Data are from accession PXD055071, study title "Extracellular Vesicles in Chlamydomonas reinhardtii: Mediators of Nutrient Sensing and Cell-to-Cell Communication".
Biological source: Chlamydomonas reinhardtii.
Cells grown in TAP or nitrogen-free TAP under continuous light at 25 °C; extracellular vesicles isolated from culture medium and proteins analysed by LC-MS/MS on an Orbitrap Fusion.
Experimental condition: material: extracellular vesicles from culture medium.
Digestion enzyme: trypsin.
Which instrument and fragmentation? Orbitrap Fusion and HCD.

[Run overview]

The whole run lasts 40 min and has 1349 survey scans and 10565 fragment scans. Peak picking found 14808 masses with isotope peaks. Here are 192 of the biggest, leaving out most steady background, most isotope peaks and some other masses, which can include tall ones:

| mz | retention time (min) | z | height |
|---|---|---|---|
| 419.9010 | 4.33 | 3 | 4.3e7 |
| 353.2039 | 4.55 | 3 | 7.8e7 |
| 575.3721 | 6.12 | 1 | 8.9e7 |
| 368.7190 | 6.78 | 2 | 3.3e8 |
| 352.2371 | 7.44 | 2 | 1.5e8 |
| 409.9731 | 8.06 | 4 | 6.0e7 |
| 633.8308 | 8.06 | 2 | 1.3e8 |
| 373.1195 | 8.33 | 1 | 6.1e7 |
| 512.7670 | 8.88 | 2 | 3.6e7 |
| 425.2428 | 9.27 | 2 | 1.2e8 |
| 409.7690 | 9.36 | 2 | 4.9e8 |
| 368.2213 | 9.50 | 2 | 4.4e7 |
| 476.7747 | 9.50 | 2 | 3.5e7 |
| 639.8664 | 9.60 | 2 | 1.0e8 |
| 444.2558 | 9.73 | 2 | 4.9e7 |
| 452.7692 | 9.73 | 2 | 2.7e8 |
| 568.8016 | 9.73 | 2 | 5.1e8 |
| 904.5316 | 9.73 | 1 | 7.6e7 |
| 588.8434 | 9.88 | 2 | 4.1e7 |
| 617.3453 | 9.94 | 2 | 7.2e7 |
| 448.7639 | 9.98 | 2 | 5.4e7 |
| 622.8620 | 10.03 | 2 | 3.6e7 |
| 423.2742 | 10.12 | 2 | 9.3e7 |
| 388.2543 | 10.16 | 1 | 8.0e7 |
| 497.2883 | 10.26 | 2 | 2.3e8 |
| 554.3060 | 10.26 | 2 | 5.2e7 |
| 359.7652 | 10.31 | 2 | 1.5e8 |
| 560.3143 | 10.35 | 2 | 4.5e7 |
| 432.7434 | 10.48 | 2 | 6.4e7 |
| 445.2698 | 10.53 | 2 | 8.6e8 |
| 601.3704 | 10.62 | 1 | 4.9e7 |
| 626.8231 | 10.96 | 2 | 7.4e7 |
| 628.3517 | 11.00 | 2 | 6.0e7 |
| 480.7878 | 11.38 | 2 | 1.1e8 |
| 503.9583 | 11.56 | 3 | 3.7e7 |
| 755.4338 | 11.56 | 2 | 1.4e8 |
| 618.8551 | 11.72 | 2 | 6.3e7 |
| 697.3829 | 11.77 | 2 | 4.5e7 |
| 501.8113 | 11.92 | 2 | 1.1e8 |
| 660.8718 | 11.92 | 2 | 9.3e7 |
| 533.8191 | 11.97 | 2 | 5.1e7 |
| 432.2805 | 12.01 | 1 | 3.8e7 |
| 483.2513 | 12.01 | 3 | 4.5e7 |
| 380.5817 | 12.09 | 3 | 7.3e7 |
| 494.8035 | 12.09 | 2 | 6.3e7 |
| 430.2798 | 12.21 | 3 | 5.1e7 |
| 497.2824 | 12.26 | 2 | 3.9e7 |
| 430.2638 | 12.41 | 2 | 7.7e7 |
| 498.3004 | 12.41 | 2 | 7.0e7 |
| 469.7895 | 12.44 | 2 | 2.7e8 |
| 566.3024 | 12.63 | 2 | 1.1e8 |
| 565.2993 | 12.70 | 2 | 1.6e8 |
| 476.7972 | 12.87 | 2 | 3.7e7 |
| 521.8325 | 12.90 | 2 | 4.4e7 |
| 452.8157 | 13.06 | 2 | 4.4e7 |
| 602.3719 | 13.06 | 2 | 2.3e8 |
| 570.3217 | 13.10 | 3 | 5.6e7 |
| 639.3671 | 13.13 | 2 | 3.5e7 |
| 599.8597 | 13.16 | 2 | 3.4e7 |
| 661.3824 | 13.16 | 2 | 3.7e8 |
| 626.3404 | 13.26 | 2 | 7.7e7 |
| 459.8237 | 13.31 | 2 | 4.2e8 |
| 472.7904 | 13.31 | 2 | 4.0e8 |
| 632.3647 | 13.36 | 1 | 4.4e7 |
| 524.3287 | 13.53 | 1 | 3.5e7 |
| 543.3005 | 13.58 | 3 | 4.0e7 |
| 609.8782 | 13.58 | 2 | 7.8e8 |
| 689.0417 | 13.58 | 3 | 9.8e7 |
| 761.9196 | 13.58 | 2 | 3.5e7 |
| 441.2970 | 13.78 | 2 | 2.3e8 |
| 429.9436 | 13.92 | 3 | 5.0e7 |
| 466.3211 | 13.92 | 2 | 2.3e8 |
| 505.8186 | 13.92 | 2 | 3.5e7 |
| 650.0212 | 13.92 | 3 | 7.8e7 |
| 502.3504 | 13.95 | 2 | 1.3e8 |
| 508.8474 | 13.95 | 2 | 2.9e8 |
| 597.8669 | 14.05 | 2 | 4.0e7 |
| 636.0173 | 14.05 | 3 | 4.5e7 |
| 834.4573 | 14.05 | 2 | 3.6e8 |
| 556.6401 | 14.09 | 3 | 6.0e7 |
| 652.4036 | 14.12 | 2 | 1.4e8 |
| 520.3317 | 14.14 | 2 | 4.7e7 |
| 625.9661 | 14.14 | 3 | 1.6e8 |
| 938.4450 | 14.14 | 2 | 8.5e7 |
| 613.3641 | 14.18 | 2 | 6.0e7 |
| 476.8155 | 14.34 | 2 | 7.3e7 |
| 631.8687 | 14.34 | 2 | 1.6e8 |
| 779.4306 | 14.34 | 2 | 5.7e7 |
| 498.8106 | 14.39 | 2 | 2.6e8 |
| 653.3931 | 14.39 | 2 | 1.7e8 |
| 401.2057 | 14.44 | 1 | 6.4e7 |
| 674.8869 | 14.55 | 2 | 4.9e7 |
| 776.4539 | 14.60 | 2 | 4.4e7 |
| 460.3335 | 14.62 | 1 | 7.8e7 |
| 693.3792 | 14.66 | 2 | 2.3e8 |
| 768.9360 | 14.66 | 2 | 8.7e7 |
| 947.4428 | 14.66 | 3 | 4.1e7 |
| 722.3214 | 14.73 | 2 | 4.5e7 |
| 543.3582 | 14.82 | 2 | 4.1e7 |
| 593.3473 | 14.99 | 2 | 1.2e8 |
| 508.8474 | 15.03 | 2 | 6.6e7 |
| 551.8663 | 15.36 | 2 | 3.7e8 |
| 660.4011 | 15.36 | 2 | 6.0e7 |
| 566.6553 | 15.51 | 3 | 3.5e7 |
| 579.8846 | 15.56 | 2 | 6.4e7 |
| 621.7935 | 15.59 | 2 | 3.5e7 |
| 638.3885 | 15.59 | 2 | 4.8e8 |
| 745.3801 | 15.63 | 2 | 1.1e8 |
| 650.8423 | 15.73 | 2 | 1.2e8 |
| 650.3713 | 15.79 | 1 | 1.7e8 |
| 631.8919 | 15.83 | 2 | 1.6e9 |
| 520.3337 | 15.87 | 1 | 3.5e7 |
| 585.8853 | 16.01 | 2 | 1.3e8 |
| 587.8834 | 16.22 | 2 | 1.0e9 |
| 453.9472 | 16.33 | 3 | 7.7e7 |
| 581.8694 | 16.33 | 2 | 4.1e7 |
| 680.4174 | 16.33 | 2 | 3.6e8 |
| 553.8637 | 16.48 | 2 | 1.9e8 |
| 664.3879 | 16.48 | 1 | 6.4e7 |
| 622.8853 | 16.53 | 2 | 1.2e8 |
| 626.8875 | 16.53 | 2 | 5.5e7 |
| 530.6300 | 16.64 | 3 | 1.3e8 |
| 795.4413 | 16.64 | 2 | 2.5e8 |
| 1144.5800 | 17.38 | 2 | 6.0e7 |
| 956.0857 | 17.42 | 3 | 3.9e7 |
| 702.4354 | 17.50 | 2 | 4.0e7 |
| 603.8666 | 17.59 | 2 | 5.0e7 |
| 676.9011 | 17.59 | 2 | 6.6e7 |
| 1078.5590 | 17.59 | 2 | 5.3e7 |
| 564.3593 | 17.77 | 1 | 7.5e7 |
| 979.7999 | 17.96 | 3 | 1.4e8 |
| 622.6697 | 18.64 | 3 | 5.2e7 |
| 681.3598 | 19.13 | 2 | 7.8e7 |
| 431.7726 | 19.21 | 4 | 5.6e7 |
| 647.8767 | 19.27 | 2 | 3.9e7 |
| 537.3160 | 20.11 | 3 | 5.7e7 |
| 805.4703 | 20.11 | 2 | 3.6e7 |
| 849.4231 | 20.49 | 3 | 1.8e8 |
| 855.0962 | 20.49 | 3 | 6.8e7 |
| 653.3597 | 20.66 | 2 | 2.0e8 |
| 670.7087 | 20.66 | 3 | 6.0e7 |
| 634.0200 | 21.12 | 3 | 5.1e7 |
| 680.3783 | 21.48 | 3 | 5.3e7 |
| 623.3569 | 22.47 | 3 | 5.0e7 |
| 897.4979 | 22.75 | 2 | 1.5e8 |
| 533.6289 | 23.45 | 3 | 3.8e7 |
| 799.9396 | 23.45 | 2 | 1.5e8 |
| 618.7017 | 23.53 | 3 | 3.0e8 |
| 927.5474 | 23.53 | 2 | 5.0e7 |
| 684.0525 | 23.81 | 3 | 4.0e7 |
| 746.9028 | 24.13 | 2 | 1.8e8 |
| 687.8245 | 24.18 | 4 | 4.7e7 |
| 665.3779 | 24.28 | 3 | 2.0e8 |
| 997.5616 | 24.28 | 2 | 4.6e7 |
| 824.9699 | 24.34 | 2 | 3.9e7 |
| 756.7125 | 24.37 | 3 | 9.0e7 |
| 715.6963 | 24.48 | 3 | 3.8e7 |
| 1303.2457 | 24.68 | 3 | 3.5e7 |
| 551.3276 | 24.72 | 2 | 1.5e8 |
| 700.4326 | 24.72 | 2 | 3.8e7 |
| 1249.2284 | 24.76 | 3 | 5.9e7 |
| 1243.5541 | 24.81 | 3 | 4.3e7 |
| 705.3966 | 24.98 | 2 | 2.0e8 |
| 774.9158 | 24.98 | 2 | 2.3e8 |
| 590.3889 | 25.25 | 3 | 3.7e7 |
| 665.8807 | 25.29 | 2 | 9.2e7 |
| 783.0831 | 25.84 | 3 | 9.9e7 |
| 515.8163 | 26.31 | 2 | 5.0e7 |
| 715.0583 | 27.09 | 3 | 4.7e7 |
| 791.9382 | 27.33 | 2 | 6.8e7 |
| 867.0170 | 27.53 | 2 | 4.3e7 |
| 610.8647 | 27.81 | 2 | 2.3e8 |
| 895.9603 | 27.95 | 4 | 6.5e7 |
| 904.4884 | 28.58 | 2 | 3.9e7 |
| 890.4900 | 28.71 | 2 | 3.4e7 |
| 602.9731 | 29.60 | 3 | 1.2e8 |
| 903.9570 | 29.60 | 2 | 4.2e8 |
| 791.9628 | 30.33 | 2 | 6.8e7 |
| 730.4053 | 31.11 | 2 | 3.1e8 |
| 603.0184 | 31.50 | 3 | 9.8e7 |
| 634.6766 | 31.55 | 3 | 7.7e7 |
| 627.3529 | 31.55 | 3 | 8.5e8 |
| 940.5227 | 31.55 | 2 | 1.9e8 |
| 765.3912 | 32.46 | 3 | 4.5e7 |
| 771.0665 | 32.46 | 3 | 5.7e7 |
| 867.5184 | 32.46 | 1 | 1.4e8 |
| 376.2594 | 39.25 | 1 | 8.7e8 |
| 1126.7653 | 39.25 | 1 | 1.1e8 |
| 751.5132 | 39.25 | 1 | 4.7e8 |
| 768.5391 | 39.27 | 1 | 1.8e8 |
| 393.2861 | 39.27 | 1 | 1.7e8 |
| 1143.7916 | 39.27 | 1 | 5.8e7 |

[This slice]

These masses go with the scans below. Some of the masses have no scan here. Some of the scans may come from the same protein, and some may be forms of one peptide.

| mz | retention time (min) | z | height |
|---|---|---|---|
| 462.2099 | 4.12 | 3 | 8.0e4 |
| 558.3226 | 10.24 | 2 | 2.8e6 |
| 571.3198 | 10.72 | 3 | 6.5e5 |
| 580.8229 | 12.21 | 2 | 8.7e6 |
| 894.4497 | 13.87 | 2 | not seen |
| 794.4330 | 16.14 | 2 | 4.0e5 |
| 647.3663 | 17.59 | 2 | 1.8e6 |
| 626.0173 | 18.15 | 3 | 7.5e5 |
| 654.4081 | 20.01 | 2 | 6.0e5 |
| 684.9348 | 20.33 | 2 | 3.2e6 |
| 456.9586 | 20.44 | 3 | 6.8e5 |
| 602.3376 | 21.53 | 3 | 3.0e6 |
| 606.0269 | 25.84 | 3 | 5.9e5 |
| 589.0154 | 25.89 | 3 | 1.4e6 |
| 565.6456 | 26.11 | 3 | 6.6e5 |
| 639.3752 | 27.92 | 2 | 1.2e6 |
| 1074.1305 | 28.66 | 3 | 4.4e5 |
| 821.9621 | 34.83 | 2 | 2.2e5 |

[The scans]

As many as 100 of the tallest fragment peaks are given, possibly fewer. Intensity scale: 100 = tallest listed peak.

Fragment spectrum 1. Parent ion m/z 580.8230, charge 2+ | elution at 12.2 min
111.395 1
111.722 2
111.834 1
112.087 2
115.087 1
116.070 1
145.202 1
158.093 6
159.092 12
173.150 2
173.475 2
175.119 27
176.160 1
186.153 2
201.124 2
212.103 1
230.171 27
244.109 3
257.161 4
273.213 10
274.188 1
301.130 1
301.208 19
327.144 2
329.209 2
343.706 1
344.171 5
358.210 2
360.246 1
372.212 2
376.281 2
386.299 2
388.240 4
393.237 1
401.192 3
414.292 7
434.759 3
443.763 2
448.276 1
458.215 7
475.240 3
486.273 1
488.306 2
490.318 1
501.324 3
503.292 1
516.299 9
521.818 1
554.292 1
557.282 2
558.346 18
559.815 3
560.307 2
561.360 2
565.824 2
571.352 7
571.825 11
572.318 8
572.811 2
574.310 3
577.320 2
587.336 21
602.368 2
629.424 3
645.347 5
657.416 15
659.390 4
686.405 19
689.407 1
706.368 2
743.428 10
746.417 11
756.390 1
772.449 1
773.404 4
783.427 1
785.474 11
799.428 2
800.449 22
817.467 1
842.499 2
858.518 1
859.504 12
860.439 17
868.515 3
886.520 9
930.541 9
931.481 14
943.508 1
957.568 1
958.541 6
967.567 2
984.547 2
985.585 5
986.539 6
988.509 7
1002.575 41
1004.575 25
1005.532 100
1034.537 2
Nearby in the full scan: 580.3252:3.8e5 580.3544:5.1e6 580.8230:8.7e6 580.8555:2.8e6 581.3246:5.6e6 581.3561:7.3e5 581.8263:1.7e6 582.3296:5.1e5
Peaks accounted for: 175.119 = y1 | 475.240 = y4 | 574.310 = y5 | 645.347 = y6 | 773.404 = y7 | 860.439 = y8 | 301.208 = b1 | 388.240 = b2 | 516.299 = b3 | 587.336 = b4 | 686.405 = b5 | 743.428 = b6 | 800.449 = b7 | 158.093 = y1-NH3 | 344.171 = y2-NH3 | 401.192 = y3-NH3 | 458.215 = y4-NH3 | 557.282 = y5-NH3 | 783.427 = b7-NH3 | 273.213 = a1 | 360.246 = a2 | 488.306 = a3 | 772.449 = a7 | 301.130 = GGW internal | 112.087 = imm(R-NH3) | 159.092 = imm(W) | 230.171 = tag ion
Best candidate: [+229.1629]-ASQAVGGWR
Assignment confidence: 99%
Source protein: Endoglucanase (CHLRE_17g730550v5, A0A2K3CQY0)

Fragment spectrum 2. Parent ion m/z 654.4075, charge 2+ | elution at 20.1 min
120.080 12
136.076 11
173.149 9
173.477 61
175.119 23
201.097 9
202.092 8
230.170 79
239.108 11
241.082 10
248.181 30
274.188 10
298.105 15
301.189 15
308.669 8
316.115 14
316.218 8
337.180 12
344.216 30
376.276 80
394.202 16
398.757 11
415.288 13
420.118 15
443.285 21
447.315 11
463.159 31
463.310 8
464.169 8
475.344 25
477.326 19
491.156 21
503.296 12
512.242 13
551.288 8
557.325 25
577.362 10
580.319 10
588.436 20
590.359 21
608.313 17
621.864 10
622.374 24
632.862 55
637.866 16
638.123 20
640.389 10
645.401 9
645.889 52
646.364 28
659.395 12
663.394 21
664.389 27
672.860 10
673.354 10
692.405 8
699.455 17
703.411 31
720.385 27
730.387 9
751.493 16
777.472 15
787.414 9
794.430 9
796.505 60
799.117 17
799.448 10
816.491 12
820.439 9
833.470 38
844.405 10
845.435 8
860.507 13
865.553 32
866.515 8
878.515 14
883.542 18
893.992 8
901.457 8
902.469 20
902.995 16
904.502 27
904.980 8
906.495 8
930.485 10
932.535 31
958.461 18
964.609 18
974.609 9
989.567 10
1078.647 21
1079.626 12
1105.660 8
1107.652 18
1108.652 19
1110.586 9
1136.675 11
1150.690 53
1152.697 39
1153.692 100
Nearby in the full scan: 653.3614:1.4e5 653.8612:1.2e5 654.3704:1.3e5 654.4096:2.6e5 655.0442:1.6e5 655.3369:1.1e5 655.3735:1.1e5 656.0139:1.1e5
Peaks accounted for: 376.276 = y1 | 475.344 = y2 | 588.436 = y3 | 751.493 = y4 | 964.609 = y6 | 344.216 = b1 | 443.285 = b2 | 557.325 = b3 | 720.385 = b4 | 833.470 = b5 | 932.535 = b6 | 316.218 = a1 | 415.288 = a2 | 645.401 = prec-H2O^2+ | 645.889 = prec-NH3^2+ | 136.076 = imm(Y) | 230.170 = tag ion
Best candidate: [+229.1629]-NVNYIVK[+229.1629]
Assignment confidence: 98%
Source protein: Protein translocase subunit SecA (CHLRE_12g517900v5, A0A2K3D3X9)

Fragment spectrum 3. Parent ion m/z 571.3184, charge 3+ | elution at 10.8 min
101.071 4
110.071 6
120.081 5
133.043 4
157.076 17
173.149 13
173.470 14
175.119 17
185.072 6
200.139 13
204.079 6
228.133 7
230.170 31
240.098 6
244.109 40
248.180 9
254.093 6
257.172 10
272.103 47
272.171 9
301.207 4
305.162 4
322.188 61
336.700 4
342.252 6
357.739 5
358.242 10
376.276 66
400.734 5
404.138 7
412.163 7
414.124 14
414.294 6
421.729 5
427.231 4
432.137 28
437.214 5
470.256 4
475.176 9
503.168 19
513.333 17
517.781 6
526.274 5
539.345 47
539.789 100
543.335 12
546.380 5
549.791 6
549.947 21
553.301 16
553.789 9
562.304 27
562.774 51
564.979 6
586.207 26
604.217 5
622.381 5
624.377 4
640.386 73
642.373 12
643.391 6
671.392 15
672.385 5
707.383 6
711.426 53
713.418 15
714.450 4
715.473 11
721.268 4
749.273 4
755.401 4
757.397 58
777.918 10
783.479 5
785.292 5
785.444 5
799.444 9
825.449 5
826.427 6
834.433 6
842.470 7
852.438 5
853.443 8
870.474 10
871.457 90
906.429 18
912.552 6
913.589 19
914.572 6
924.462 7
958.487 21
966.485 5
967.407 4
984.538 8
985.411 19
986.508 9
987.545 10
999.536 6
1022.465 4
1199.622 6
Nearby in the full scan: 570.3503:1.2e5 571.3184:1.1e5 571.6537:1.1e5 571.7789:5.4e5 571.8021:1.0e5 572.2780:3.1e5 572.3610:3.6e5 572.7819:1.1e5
Peaks accounted for: 376.276 = y1 | 513.333 = y2 | 257.172 = y2^2+ | 642.373 = y3 | 713.418 = y4 | 842.470 = y5 | 421.729 = y5^2+ | 301.207 = b1 | 414.294 = b2 | 543.335 = b3 | 671.392 = b4 | 799.444 = b5 | 870.474 = b6 | 999.536 = b7 | 1199.622 = b9 | 624.377 = y3-H2O | 101.071 = imm(Q) | 110.071 = imm(H) | 230.170 = tag ion
Best candidate: [+229.1629]-ALEQQAEAEHK[+229.1629]
Assignment confidence: 90%
Source protein: Superoxide dismutase (MSD2, A8JAX1)

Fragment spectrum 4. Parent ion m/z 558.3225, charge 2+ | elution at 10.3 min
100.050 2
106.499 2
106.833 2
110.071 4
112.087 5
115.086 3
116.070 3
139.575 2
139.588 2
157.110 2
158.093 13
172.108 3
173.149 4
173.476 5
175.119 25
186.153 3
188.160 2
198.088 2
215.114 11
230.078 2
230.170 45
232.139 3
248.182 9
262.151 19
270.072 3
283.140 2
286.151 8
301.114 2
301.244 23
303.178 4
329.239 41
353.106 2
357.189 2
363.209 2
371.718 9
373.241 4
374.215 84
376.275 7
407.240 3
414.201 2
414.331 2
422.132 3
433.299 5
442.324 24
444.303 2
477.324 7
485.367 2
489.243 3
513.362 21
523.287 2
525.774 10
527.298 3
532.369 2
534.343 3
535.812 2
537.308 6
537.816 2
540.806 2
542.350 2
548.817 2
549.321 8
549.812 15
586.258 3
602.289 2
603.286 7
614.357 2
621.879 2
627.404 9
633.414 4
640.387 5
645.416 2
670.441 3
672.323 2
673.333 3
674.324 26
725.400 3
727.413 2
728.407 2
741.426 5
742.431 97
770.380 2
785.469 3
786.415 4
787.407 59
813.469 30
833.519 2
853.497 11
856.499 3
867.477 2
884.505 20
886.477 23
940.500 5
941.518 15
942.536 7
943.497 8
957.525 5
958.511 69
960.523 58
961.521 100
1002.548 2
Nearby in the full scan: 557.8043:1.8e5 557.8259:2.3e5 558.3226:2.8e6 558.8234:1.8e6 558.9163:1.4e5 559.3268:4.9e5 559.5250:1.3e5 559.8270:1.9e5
Peaks accounted for: 175.119 = y1 | 232.139 = y2 | 303.178 = y3 | 374.215 = y4 | 489.243 = y5 | 603.286 = y6 | 674.324 = y7 | 787.407 = y8 | 329.239 = b1 | 442.324 = b2 | 513.362 = b3 | 627.404 = b4 | 742.431 = b5 | 813.469 = b6 | 884.505 = b7 | 157.110 = y1-H2O | 158.093 = y1-NH3 | 215.114 = y2-NH3 | 286.151 = y3-NH3 | 357.189 = y4-NH3 | 586.258 = y6-NH3 | 770.380 = y8-NH3 | 725.400 = b5-NH3 | 867.477 = b7-NH3 | 301.244 = a1 | 414.331 = a2 | 485.367 = a3 | 785.469 = a6 | 549.321 = prec-H2O^2+ | 549.812 = prec-NH3^2+ | 230.078 = ND internal | 301.114 = AND internal | 414.201 = LAND internal | 112.087 = imm(R-NH3) | 230.170 = tag ion
Best candidate: [+229.1629]-VLANDAAGR
Assignment confidence: 99%
Source protein: PF16 (PF16, Q39587)

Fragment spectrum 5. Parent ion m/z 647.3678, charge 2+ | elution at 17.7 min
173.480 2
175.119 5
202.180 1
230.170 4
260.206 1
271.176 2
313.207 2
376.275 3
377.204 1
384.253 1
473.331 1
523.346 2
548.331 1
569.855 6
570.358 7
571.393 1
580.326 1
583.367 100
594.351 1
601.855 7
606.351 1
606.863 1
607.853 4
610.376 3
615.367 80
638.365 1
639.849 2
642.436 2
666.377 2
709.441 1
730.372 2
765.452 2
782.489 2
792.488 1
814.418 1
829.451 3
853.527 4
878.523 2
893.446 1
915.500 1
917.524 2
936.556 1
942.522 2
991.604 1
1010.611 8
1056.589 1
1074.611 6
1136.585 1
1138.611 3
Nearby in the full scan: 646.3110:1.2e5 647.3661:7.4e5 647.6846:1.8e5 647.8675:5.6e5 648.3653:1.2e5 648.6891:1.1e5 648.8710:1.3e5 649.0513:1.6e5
Peaks accounted for: 175.119 = y1 | 571.393 = y5 | 642.436 = y6 | 917.524 = y9 | 377.204 = b1 | 893.446 = b7 | 271.176 = y2-NH3 | 313.207 = y6-NH3^2+ | 782.489 = y8-CH4SO | 829.451 = y8-NH3 | 853.527 = y9-CH4SO | 730.372 = b6-CH4SO | 942.522 = b8-CH4SO | 615.367 = prec-CH4SO^2+ | 638.365 = prec-H2O^2+ | 230.170 = tag ion
Best candidate: [+229.1629]-M[+15.9949]AGM[+15.9949]AAVLLR
Assignment confidence: 90%
Source protein: Endoglucanase (CHLRE_17g730550v5, A0A2K3CQY0)

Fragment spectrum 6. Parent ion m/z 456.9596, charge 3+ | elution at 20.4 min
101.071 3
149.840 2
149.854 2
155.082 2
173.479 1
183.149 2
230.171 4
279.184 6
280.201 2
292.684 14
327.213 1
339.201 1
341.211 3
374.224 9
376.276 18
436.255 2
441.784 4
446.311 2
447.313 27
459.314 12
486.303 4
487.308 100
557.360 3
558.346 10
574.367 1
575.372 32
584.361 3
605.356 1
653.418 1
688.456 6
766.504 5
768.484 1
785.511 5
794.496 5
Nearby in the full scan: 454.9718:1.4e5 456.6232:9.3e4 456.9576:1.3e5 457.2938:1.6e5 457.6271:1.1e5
Peaks accounted for: 376.276 = y1 | 447.313 = y2 | 575.372 = y3 | 688.456 = y4 | 785.511 = y5 | 441.784 = y6^2+ | 374.224 = b2 | 487.308 = b3 | 584.361 = b4 | 794.496 = b6 | 557.360 = y3-H2O | 558.346 = y3-NH3 | 768.484 = y5-NH3 | 459.314 = a3 | 766.504 = a6 | 339.201 = PIQ internal | 436.255 = PPIQ internal | 101.071 = imm(Q) | 230.171 = tag ion
Best candidate: [+229.1629]-SGLPPIQAK[+229.1629]
Assignment confidence: 99%
Source protein: Uncharacterized protein (CHLRE_09g387949v5, A8J135)

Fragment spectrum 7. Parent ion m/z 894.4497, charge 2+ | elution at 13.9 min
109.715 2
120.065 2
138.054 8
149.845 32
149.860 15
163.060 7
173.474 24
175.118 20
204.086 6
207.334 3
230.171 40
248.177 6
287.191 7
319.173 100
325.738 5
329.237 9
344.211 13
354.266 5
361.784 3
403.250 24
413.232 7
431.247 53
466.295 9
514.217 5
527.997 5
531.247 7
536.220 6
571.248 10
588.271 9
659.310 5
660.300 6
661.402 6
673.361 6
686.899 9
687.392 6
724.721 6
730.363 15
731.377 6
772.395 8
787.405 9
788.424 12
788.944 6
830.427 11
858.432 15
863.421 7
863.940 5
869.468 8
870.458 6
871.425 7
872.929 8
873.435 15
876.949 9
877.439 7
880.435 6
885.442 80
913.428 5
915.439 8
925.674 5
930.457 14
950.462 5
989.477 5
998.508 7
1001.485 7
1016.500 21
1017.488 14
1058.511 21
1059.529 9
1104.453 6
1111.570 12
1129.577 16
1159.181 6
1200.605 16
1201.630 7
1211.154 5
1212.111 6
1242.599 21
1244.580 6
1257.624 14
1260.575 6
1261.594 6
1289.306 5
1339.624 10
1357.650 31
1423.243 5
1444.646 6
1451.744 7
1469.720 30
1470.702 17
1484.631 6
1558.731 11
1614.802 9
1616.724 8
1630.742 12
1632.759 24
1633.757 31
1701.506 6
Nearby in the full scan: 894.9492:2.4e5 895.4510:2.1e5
Peaks accounted for: 175.118 = y1 | 319.173 = y3 | 531.247 = y5 | 588.271 = y6 | 659.310 = y7 | 772.395 = y8 | 873.435 = y9 | 930.457 = y10 | 1001.485 = y11 | 1058.511 = y12 | 1260.575 = y13 | 1357.650 = y14 | 1444.646 = y15 | 287.191 = b1 | 344.211 = b2 | 431.247 = b3 | 730.363 = b5 | 787.405 = b6 | 858.432 = b7 | 915.439 = b8 | 1016.500 = b9 | 1129.577 = b10 | 1200.605 = b11 | 1257.624 = b12 | 1469.720 = b14 | 514.217 = y5-NH3 | 571.248 = y6-NH3 | 913.428 = y10-NH3 | 1242.599 = y13-H2O | 1339.624 = y14-H2O | 413.232 = b3-H2O | 998.508 = b9-H2O | 1111.570 = b10-H2O | 403.250 = a3 | 830.427 = a7 | 885.442 = prec-H2O^2+ | 230.171 = tag ion
Best candidate: [+229.1629]-GGSPW[+15.9949]GAGTLAGPDGSR
Assignment confidence: 65%
Other possibilities: [+229.1629]-GGSP[+15.9949]WGAGTLAGPDGSR (10%)
Positional isomers that this scan does not fully resolve.
Source protein: NAD(P)H dehydrogenase (quinone) (CHLRE_10g456000v5, A8I0H0), if the peptide is right

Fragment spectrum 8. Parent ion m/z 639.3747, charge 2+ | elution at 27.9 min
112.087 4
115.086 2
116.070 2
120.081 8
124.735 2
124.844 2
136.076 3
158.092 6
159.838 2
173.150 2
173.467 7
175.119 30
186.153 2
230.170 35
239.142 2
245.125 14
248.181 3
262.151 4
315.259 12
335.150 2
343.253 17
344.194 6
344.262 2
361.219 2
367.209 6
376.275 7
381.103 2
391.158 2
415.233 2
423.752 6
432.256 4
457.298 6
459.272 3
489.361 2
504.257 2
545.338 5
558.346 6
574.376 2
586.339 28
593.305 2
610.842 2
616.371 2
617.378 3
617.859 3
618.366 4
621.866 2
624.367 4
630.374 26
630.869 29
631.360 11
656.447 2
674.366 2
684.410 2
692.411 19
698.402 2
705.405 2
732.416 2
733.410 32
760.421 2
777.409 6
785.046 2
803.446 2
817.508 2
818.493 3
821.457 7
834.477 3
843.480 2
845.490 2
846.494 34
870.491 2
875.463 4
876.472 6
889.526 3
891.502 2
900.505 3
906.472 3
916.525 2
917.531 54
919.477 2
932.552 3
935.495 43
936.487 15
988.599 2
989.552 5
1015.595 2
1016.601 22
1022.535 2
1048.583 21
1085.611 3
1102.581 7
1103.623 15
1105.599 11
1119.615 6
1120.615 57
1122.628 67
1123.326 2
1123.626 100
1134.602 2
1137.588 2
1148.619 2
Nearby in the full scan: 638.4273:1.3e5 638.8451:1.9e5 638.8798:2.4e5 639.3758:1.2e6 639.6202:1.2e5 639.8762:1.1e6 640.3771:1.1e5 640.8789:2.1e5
Peaks accounted for: 175.119 = y1 | 262.151 = y2 | 361.219 = y3 | 432.256 = y4 | 545.338 = y5 | 692.411 = y6 | 821.457 = y7 | 935.495 = y8 | 343.253 = b1 | 457.298 = b2 | 586.339 = b3 | 733.410 = b4 | 846.494 = b5 | 917.531 = b6 | 1016.601 = b7 | 1103.623 = b8 | 158.092 = y1-NH3 | 245.125 = y2-NH3 | 344.194 = y3-NH3 | 415.233 = y4-NH3 | 803.446 = y7-H2O | 900.505 = b6-NH3 | 1085.611 = b8-H2O | 315.259 = a1 | 558.346 = a3 | 818.493 = a5 | 988.599 = a7 | 630.374 = prec-H2O^2+ | 630.869 = prec-NH3^2+ | 391.158 = NEF internal | 112.087 = imm(R-NH3) | 120.081 = imm(F) | 230.170 = tag ion
Best candidate: [+229.1629]-LNEFLAVSR
Assignment confidence: 99%
Source protein: SSD domain-containing protein (CHLRE_12g496350v5, A0A2K3D3I8)

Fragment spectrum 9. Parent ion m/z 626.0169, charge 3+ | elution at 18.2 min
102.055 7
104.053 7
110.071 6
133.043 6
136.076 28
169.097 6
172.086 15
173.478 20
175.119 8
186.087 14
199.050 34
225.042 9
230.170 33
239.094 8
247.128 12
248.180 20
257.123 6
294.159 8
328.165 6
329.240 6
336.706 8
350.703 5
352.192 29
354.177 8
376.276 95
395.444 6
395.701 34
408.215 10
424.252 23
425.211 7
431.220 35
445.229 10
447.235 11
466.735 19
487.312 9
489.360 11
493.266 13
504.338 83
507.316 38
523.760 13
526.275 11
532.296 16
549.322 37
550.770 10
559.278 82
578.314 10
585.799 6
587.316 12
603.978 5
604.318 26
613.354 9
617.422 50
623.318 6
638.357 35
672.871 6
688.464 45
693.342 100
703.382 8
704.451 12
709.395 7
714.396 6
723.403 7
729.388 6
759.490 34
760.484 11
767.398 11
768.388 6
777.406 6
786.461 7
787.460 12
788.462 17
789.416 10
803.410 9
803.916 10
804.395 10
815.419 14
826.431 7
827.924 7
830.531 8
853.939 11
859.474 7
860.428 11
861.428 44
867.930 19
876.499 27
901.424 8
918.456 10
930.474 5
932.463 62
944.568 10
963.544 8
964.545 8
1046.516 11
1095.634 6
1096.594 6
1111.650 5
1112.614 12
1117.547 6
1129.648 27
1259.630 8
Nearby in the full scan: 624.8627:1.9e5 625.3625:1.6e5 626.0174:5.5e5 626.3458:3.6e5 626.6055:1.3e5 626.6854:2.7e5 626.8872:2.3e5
Peaks accounted for: 376.276 = y1 | 504.338 = y2 | 617.422 = y3 | 688.464 = y4 | 759.490 = y5 | 830.531 = y6 | 944.568 = y7 | 578.314 = b3 | 693.342 = b4 | 861.428 = b6 | 932.463 = b7 | 1046.516 = b8 | 1117.547 = b9 | 1259.630 = b11 | 487.312 = y2-NH3 | 257.123 = AAN internal | 354.177 = PAAN internal | 425.211 = PAANA internal | 136.076 = imm(Y) | 230.170 = tag ion
Best candidate: [+229.1629]-GYQDPAANAAAIQK[+229.1629]
Assignment confidence: 99%
Source protein: RRM domain-containing protein (CHLRE_07g352650v5, A0A2K3DLE6)

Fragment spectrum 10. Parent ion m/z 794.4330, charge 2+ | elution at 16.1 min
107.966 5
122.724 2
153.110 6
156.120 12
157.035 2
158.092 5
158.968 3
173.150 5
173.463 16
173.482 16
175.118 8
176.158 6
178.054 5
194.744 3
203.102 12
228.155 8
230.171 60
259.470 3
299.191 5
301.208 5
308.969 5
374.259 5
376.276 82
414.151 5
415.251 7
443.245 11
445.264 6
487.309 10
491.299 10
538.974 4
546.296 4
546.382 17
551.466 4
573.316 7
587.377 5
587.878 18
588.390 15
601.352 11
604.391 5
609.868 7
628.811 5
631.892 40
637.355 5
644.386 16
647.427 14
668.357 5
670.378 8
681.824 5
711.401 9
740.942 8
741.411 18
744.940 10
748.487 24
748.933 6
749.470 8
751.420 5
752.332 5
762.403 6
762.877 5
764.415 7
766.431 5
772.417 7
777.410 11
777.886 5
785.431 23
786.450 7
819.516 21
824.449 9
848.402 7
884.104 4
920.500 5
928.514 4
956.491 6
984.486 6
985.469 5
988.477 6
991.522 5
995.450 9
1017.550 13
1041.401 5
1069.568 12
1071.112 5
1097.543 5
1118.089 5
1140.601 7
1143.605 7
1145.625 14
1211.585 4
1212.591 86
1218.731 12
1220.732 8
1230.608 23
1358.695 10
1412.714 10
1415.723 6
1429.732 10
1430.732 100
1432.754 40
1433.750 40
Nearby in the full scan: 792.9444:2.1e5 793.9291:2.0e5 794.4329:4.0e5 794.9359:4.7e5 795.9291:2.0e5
Peaks accounted for: none
Best candidate: no reliable match

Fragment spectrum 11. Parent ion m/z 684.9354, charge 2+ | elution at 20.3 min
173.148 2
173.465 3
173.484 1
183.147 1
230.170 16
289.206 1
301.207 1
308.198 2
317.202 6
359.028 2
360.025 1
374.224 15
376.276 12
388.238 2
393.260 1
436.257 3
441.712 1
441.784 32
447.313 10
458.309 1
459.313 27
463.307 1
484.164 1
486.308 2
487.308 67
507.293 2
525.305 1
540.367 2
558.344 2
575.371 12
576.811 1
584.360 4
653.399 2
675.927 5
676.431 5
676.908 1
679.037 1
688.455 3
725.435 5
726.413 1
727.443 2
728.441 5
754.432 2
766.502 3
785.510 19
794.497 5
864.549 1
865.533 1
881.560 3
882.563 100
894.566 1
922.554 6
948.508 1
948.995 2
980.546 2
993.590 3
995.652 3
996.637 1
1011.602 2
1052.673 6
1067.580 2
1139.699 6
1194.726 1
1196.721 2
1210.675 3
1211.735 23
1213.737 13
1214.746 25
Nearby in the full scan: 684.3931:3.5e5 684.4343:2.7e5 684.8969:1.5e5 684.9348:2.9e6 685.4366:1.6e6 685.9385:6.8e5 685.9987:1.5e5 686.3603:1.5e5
Same neutral mass as scan 6, at another charge and at about the same time. Shared peaks include that scan's b4, b6, y1, y2, y3, y4, y5 and y6^2+.
Peaks accounted for: 376.276 = y1 | 447.313 = y2 | 575.371 = y3 | 688.455 = y4 | 785.510 = y5 | 393.260 = y5^2+ | 882.563 = y6 | 441.784 = y6^2+ | 995.652 = y7 | 1052.673 = y8 | 317.202 = b1 | 374.224 = b2 | 487.308 = b3 | 584.360 = b4 | 794.497 = b6 | 922.554 = b7 | 993.590 = b8 | 558.344 = y3-NH3 | 865.533 = y6-NH3 | 289.206 = a1 | 459.313 = a3 | 766.502 = a6 | 894.566 = a7 | 675.927 = prec-H2O^2+ | 308.198 = LPP internal | 436.257 = PPIQ internal | 507.293 = PPIQA internal | 230.170 = tag ion | 676.431 = prec-H2O^2+ iso1
Best candidate: [+229.1629]-SGLPPIQAK[+229.1629]
Assignment confidence: 99%
Source protein: Uncharacterized protein (CHLRE_09g387949v5, A8J135)

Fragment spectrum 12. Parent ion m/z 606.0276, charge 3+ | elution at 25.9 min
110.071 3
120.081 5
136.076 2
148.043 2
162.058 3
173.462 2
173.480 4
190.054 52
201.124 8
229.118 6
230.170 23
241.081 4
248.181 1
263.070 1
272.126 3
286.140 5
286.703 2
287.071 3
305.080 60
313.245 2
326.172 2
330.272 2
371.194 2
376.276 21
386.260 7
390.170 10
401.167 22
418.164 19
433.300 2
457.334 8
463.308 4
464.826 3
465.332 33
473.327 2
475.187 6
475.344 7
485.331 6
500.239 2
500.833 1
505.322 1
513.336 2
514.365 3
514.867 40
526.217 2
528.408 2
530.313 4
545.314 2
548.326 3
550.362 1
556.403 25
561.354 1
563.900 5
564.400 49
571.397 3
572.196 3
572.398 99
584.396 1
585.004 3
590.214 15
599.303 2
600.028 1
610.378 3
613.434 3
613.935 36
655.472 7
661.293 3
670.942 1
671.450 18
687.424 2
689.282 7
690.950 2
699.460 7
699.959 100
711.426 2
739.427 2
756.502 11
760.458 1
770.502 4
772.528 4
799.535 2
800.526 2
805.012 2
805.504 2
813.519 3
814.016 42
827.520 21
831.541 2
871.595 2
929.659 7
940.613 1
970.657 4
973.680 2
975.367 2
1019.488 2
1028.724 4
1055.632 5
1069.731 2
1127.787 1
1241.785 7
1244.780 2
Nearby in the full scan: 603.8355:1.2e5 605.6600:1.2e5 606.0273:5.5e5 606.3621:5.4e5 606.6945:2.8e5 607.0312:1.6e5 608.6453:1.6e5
Peaks accounted for: 376.276 = y1 | 475.344 = y2 | 572.398 = y3 | 286.703 = y3^2+ | 929.659 = y4 | 465.332 = y4^2+ | 1028.724 = y5 | 514.867 = y5^2+ | 1127.787 = y6 | 564.400 = y6^2+ | 613.935 = y7^2+ | 671.450 = y8^2+ | 699.959 = y9^2+ | 756.502 = y10^2+ | 814.016 = y11^2+ | 190.054 = b1 | 305.080 = b2 | 418.164 = b3 | 475.187 = b4 | 590.214 = b5 | 689.282 = b6 | 457.334 = y2-H2O | 690.950 = y9-H2O^2+ | 805.012 = y11-H2O^2+ | 805.504 = y11-NH3^2+ | 241.081 = b2-CH4SO | 287.071 = b2-H2O | 526.217 = b5-CH4SO | 162.058 = a1 | 390.170 = a3 | 600.028 = prec-H2O^3+ | 201.124 = DL-CO internal | 229.118 = DL internal | 272.126 = GDV internal | 286.140 = DLG internal | 371.194 = GDVV internal | 401.167 = DLGD internal | 556.403 = VVK[+229.1629] internal | 655.472 = VVVK[+229.1629] internal | 230.170 = tag ion
Best candidate: [+42.0106]-M[+15.9949]DLGDVVVK[+229.1629]PVK[+229.1629]
Assignment confidence: 99%
Source protein: Uncharacterized protein EZY23 (EZY23, A2PZD3)

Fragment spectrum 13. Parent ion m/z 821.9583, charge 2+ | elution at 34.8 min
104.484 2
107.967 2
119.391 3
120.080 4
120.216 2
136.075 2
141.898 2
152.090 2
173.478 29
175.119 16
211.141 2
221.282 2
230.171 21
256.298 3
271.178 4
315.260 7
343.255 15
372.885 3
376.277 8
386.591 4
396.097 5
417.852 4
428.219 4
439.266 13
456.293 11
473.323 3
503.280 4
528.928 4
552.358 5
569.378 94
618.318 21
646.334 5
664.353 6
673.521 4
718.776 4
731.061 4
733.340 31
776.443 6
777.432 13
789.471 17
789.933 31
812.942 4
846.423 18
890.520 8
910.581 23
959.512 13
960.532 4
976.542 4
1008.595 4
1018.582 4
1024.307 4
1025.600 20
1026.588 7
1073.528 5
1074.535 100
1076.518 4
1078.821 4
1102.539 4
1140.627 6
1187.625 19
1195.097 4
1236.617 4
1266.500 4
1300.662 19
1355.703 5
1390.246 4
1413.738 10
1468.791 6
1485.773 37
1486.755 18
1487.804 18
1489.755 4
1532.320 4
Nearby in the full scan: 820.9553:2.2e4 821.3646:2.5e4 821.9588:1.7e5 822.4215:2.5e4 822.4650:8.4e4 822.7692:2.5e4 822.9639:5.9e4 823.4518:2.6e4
Peaks accounted for: 175.119 = y1 | 456.293 = y4 | 569.378 = y5 | 910.581 = y8 | 1025.600 = y9 | 1140.627 = y10 | 1300.662 = y11 | 343.255 = b1 | 503.280 = b2 | 618.318 = b3 | 733.340 = b4 | 846.423 = b5 | 959.512 = b6 | 1074.535 = b7 | 1187.625 = b8 | 1355.703 = b10 | 1468.791 = b11 | 271.178 = y2-NH3 | 439.266 = y4-NH3 | 552.358 = y5-NH3 | 315.260 = a1 | 812.942 = prec-H2O^2+ | 230.171 = tag ion
Best candidate: [+229.1629]-LC[+57.0215]DDLLDLPALR
Assignment confidence: 99%
Source protein: PHD-type domain-containing protein (CHLRE_05g247000v5, A0A2K3DS27)

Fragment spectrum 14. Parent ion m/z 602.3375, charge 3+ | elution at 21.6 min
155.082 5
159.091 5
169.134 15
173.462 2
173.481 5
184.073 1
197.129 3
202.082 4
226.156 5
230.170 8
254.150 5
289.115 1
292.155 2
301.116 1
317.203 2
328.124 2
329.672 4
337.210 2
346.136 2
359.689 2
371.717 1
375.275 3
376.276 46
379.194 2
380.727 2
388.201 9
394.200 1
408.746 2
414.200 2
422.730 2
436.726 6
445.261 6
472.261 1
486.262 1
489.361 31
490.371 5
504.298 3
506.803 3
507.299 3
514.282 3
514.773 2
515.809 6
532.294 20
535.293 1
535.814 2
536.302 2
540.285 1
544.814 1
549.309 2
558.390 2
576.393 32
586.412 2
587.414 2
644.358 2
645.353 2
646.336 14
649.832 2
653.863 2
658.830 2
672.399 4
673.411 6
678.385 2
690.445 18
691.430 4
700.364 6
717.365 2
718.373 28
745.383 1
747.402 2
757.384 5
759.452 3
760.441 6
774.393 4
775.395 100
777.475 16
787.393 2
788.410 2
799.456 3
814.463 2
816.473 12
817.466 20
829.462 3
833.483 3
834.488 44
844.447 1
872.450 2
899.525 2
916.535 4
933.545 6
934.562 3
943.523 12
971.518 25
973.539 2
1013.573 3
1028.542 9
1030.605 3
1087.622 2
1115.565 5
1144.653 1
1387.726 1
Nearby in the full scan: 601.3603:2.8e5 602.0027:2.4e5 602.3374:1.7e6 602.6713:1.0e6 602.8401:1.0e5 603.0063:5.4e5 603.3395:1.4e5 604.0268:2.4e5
Peaks accounted for: 376.276 = y1 | 489.361 = y2 | 576.393 = y3 | 690.445 = y4 | 777.475 = y5 | 834.488 = y6 | 1030.605 = y8 | 515.809 = y8^2+ | 1087.622 = y9 | 317.203 = b1 | 445.261 = b2 | 532.294 = b3 | 718.373 = b4 | 775.395 = b5 | 872.450 = b6 | 971.518 = b7 | 1028.542 = b8 | 1115.565 = b9 | 558.390 = y3-H2O | 673.411 = y4-NH3 | 337.210 = y4-NH3^2+ | 759.452 = y5-H2O | 760.441 = y5-NH3 | 380.727 = y5-NH3^2+ | 816.473 = y6-H2O | 817.466 = y6-NH3 | 408.746 = y6-H2O^2+ | 916.535 = y7-NH3 | 1013.573 = y8-NH3 | 506.803 = y8-H2O^2+ | 507.299 = y8-NH3^2+ | 535.814 = y9-NH3^2+ | 514.282 = b3-H2O | 700.364 = b4-H2O | 757.384 = b5-H2O | 504.298 = a3 | 747.402 = a5 | 943.523 = a7 | 155.082 = GP internal | 169.134 = PV-CO internal | 184.073 = SN-H2O internal | 197.129 = PV internal | 202.082 = SN internal | 254.150 = GPV internal | 289.115 = SNS internal | 346.136 = GSNS internal | 159.091 = imm(W) | 230.170 = tag ion
Best candidate: [+229.1629]-SQSWGPVGSNSLK[+229.1629]
Assignment confidence: 99%
Source protein: Pherophorin domain-containing protein (CHLRE_24g755997v5, A0A2K3CN56)

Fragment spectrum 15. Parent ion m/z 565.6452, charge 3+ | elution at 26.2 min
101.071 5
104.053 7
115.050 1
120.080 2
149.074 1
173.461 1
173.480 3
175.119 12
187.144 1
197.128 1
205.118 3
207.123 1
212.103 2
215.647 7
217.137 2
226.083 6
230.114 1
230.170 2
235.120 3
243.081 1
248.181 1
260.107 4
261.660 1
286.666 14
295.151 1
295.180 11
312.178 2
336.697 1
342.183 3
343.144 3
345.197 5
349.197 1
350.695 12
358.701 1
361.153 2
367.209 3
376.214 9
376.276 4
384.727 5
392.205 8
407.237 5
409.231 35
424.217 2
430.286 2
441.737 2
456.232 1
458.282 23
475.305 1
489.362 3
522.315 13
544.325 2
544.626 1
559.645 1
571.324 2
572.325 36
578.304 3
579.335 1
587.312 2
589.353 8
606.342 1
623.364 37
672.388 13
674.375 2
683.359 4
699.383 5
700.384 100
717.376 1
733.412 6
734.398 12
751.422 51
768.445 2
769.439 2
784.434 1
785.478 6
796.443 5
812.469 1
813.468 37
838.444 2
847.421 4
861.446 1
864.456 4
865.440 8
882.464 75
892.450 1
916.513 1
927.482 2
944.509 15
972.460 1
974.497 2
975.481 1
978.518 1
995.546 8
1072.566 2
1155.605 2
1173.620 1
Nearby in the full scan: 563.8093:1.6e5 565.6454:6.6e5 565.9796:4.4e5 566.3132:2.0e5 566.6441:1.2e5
Peaks accounted for: 175.119 = y1 | 312.178 = y2 | 409.231 = y3 | 205.118 = y3^2+ | 522.315 = y4 | 261.660 = y4^2+ | 623.364 = y5 | 751.422 = y6 | 376.214 = y6^2+ | 882.464 = y7 | 441.737 = y7^2+ | 995.546 = y8 | 345.197 = b1 | 458.282 = b2 | 572.325 = b3 | 700.384 = b4 | 813.468 = b5 | 944.509 = b6 | 1072.566 = b7 | 1173.620 = b8 | 295.151 = y2-NH3 | 392.205 = y3-NH3 | 606.342 = y5-NH3 | 733.412 = y6-H2O | 734.398 = y6-NH3 | 367.209 = y6-H2O^2+ | 864.456 = y7-H2O | 865.440 = y7-NH3 | 978.518 = y8-NH3 | 683.359 = b4-NH3 | 796.443 = b5-NH3 | 927.482 = b6-NH3 | 1155.605 = b8-H2O | 430.286 = a2 | 544.325 = a3 | 672.388 = a4 | 785.478 = a5 | 916.513 = a6 | 559.645 = prec-H2O^3+ | 207.123 = PH-CO internal | 212.103 = QT-H2O internal | 230.114 = QT internal | 235.120 = PH internal | 260.107 = MQ internal | 343.144 = MQT-H2O internal | 361.153 = MQT internal | 101.071 = imm(Q) | 104.053 = imm(M) | 230.170 = tag ion
Best candidate: [+229.1629]-DINQIMQTLPHR
Assignment confidence: 99%
Source protein: 3-hydroxyacyl-[acyl-carrier-protein] dehydratase (CHLRE_03g208050v5, A0A2K3DYV4)

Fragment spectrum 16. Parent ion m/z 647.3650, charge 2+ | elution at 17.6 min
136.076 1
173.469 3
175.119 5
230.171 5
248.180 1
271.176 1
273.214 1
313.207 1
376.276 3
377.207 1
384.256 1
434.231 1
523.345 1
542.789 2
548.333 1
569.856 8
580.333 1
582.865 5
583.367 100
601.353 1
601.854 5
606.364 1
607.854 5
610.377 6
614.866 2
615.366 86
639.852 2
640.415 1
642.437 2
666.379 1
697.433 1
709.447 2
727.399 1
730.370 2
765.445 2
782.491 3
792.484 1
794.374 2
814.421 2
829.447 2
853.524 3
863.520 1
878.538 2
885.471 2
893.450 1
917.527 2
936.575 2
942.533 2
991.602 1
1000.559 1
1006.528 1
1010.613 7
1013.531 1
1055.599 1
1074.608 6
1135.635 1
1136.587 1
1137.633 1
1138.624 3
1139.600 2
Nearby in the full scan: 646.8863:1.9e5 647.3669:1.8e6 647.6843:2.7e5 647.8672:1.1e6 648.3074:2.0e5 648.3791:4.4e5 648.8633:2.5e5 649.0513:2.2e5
Same precursor as scan 5 and at about the same time. Shared peaks include scan 5's b1, b7, y1, y6 and y9.
Peaks accounted for: 175.119 = y1 | 642.437 = y6 | 917.527 = y9 | 377.207 = b1 | 794.374 = b6 | 893.450 = b7 | 1006.528 = b8 | 271.176 = y2-NH3 | 384.256 = y3-NH3 | 313.207 = y6-NH3^2+ | 782.491 = y8-CH4SO | 829.447 = y8-NH3 | 853.524 = y9-CH4SO | 942.533 = b8-CH4SO | 615.366 = prec-CH4SO^2+ | 230.171 = tag ion
Best candidate: [+229.1629]-M[+15.9949]AGM[+15.9949]AAVLLR
Assignment confidence: 90%
Source protein: Endoglucanase (CHLRE_17g730550v5, A0A2K3CQY0)

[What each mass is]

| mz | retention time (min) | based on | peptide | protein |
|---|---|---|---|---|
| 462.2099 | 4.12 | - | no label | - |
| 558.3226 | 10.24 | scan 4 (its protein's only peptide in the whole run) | [+229.1629]-VLANDAAGR | PF16 (rests on one peptide) |
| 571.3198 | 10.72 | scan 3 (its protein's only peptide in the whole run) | [+229.1629]-ALEQQAEAEHK[+229.1629] | MSD2 (rests on one peptide) |
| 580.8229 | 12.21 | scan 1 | [+229.1629]-ASQAVGGWR | Endoglucanase (A0A2K3CQY0) |
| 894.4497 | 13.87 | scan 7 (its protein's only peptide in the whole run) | [+229.1629]-GGSPW[+15.9949]GAGTLAGPDGSR (uncertain) | NAD(P)H dehydrogenase (quinone) (A8I0H0), if the peptide is right (rests on one peptide) |
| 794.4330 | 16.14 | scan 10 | no label | - |
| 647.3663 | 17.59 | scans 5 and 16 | [+229.1629]-M[+15.9949]AGM[+15.9949]AAVLLR | Endoglucanase (A0A2K3CQY0) |
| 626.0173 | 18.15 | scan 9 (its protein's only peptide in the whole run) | [+229.1629]-GYQDPAANAAAIQK[+229.1629] | RRM domain-containing protein (A0A2K3DLE6) (rests on one peptide) |
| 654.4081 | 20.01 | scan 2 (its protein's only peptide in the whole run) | [+229.1629]-NVNYIVK[+229.1629] | Protein translocase subunit SecA (A0A2K3D3X9) (rests on one peptide) |
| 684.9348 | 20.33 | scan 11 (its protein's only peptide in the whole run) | [+229.1629]-SGLPPIQAK[+229.1629] | Uncharacterized protein (A8J135) (rests on one peptide) |
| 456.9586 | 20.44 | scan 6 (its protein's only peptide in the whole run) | [+229.1629]-SGLPPIQAK[+229.1629] | Uncharacterized protein (A8J135) (rests on one peptide) |
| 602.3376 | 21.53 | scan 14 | [+229.1629]-SQSWGPVGSNSLK[+229.1629] | Pherophorin domain-containing protein (A0A2K3CN56) |
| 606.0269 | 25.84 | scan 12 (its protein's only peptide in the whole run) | [+42.0106]-M[+15.9949]DLGDVVVK[+229.1629]PVK[+229.1629] | EZY23 (rests on one peptide) |
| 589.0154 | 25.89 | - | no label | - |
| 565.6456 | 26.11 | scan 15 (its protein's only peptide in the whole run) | [+229.1629]-DINQIMQTLPHR | 3-hydroxyacyl-[acyl-carrier-protein] dehydratase (A0A2K3DYV4) (rests on one peptide) |
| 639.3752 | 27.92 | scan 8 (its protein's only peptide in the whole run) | [+229.1629]-LNEFLAVSR | SSD domain-containing protein (A0A2K3D3I8) (rests on one peptide) |
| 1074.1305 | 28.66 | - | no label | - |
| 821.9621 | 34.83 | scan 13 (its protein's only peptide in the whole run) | [+229.1629]-LC[+57.0215]DDLLDLPALR | PHD-type domain-containing protein (A0A2K3DS27) (rests on one peptide) |

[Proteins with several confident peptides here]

- Scans 1, 5 and 16: 2 peptides of Endoglucanase (CHLRE_17g730550v5, A0A2K3CQY0). These scans cover residues 52-60 and 313-322 of its 814 residues.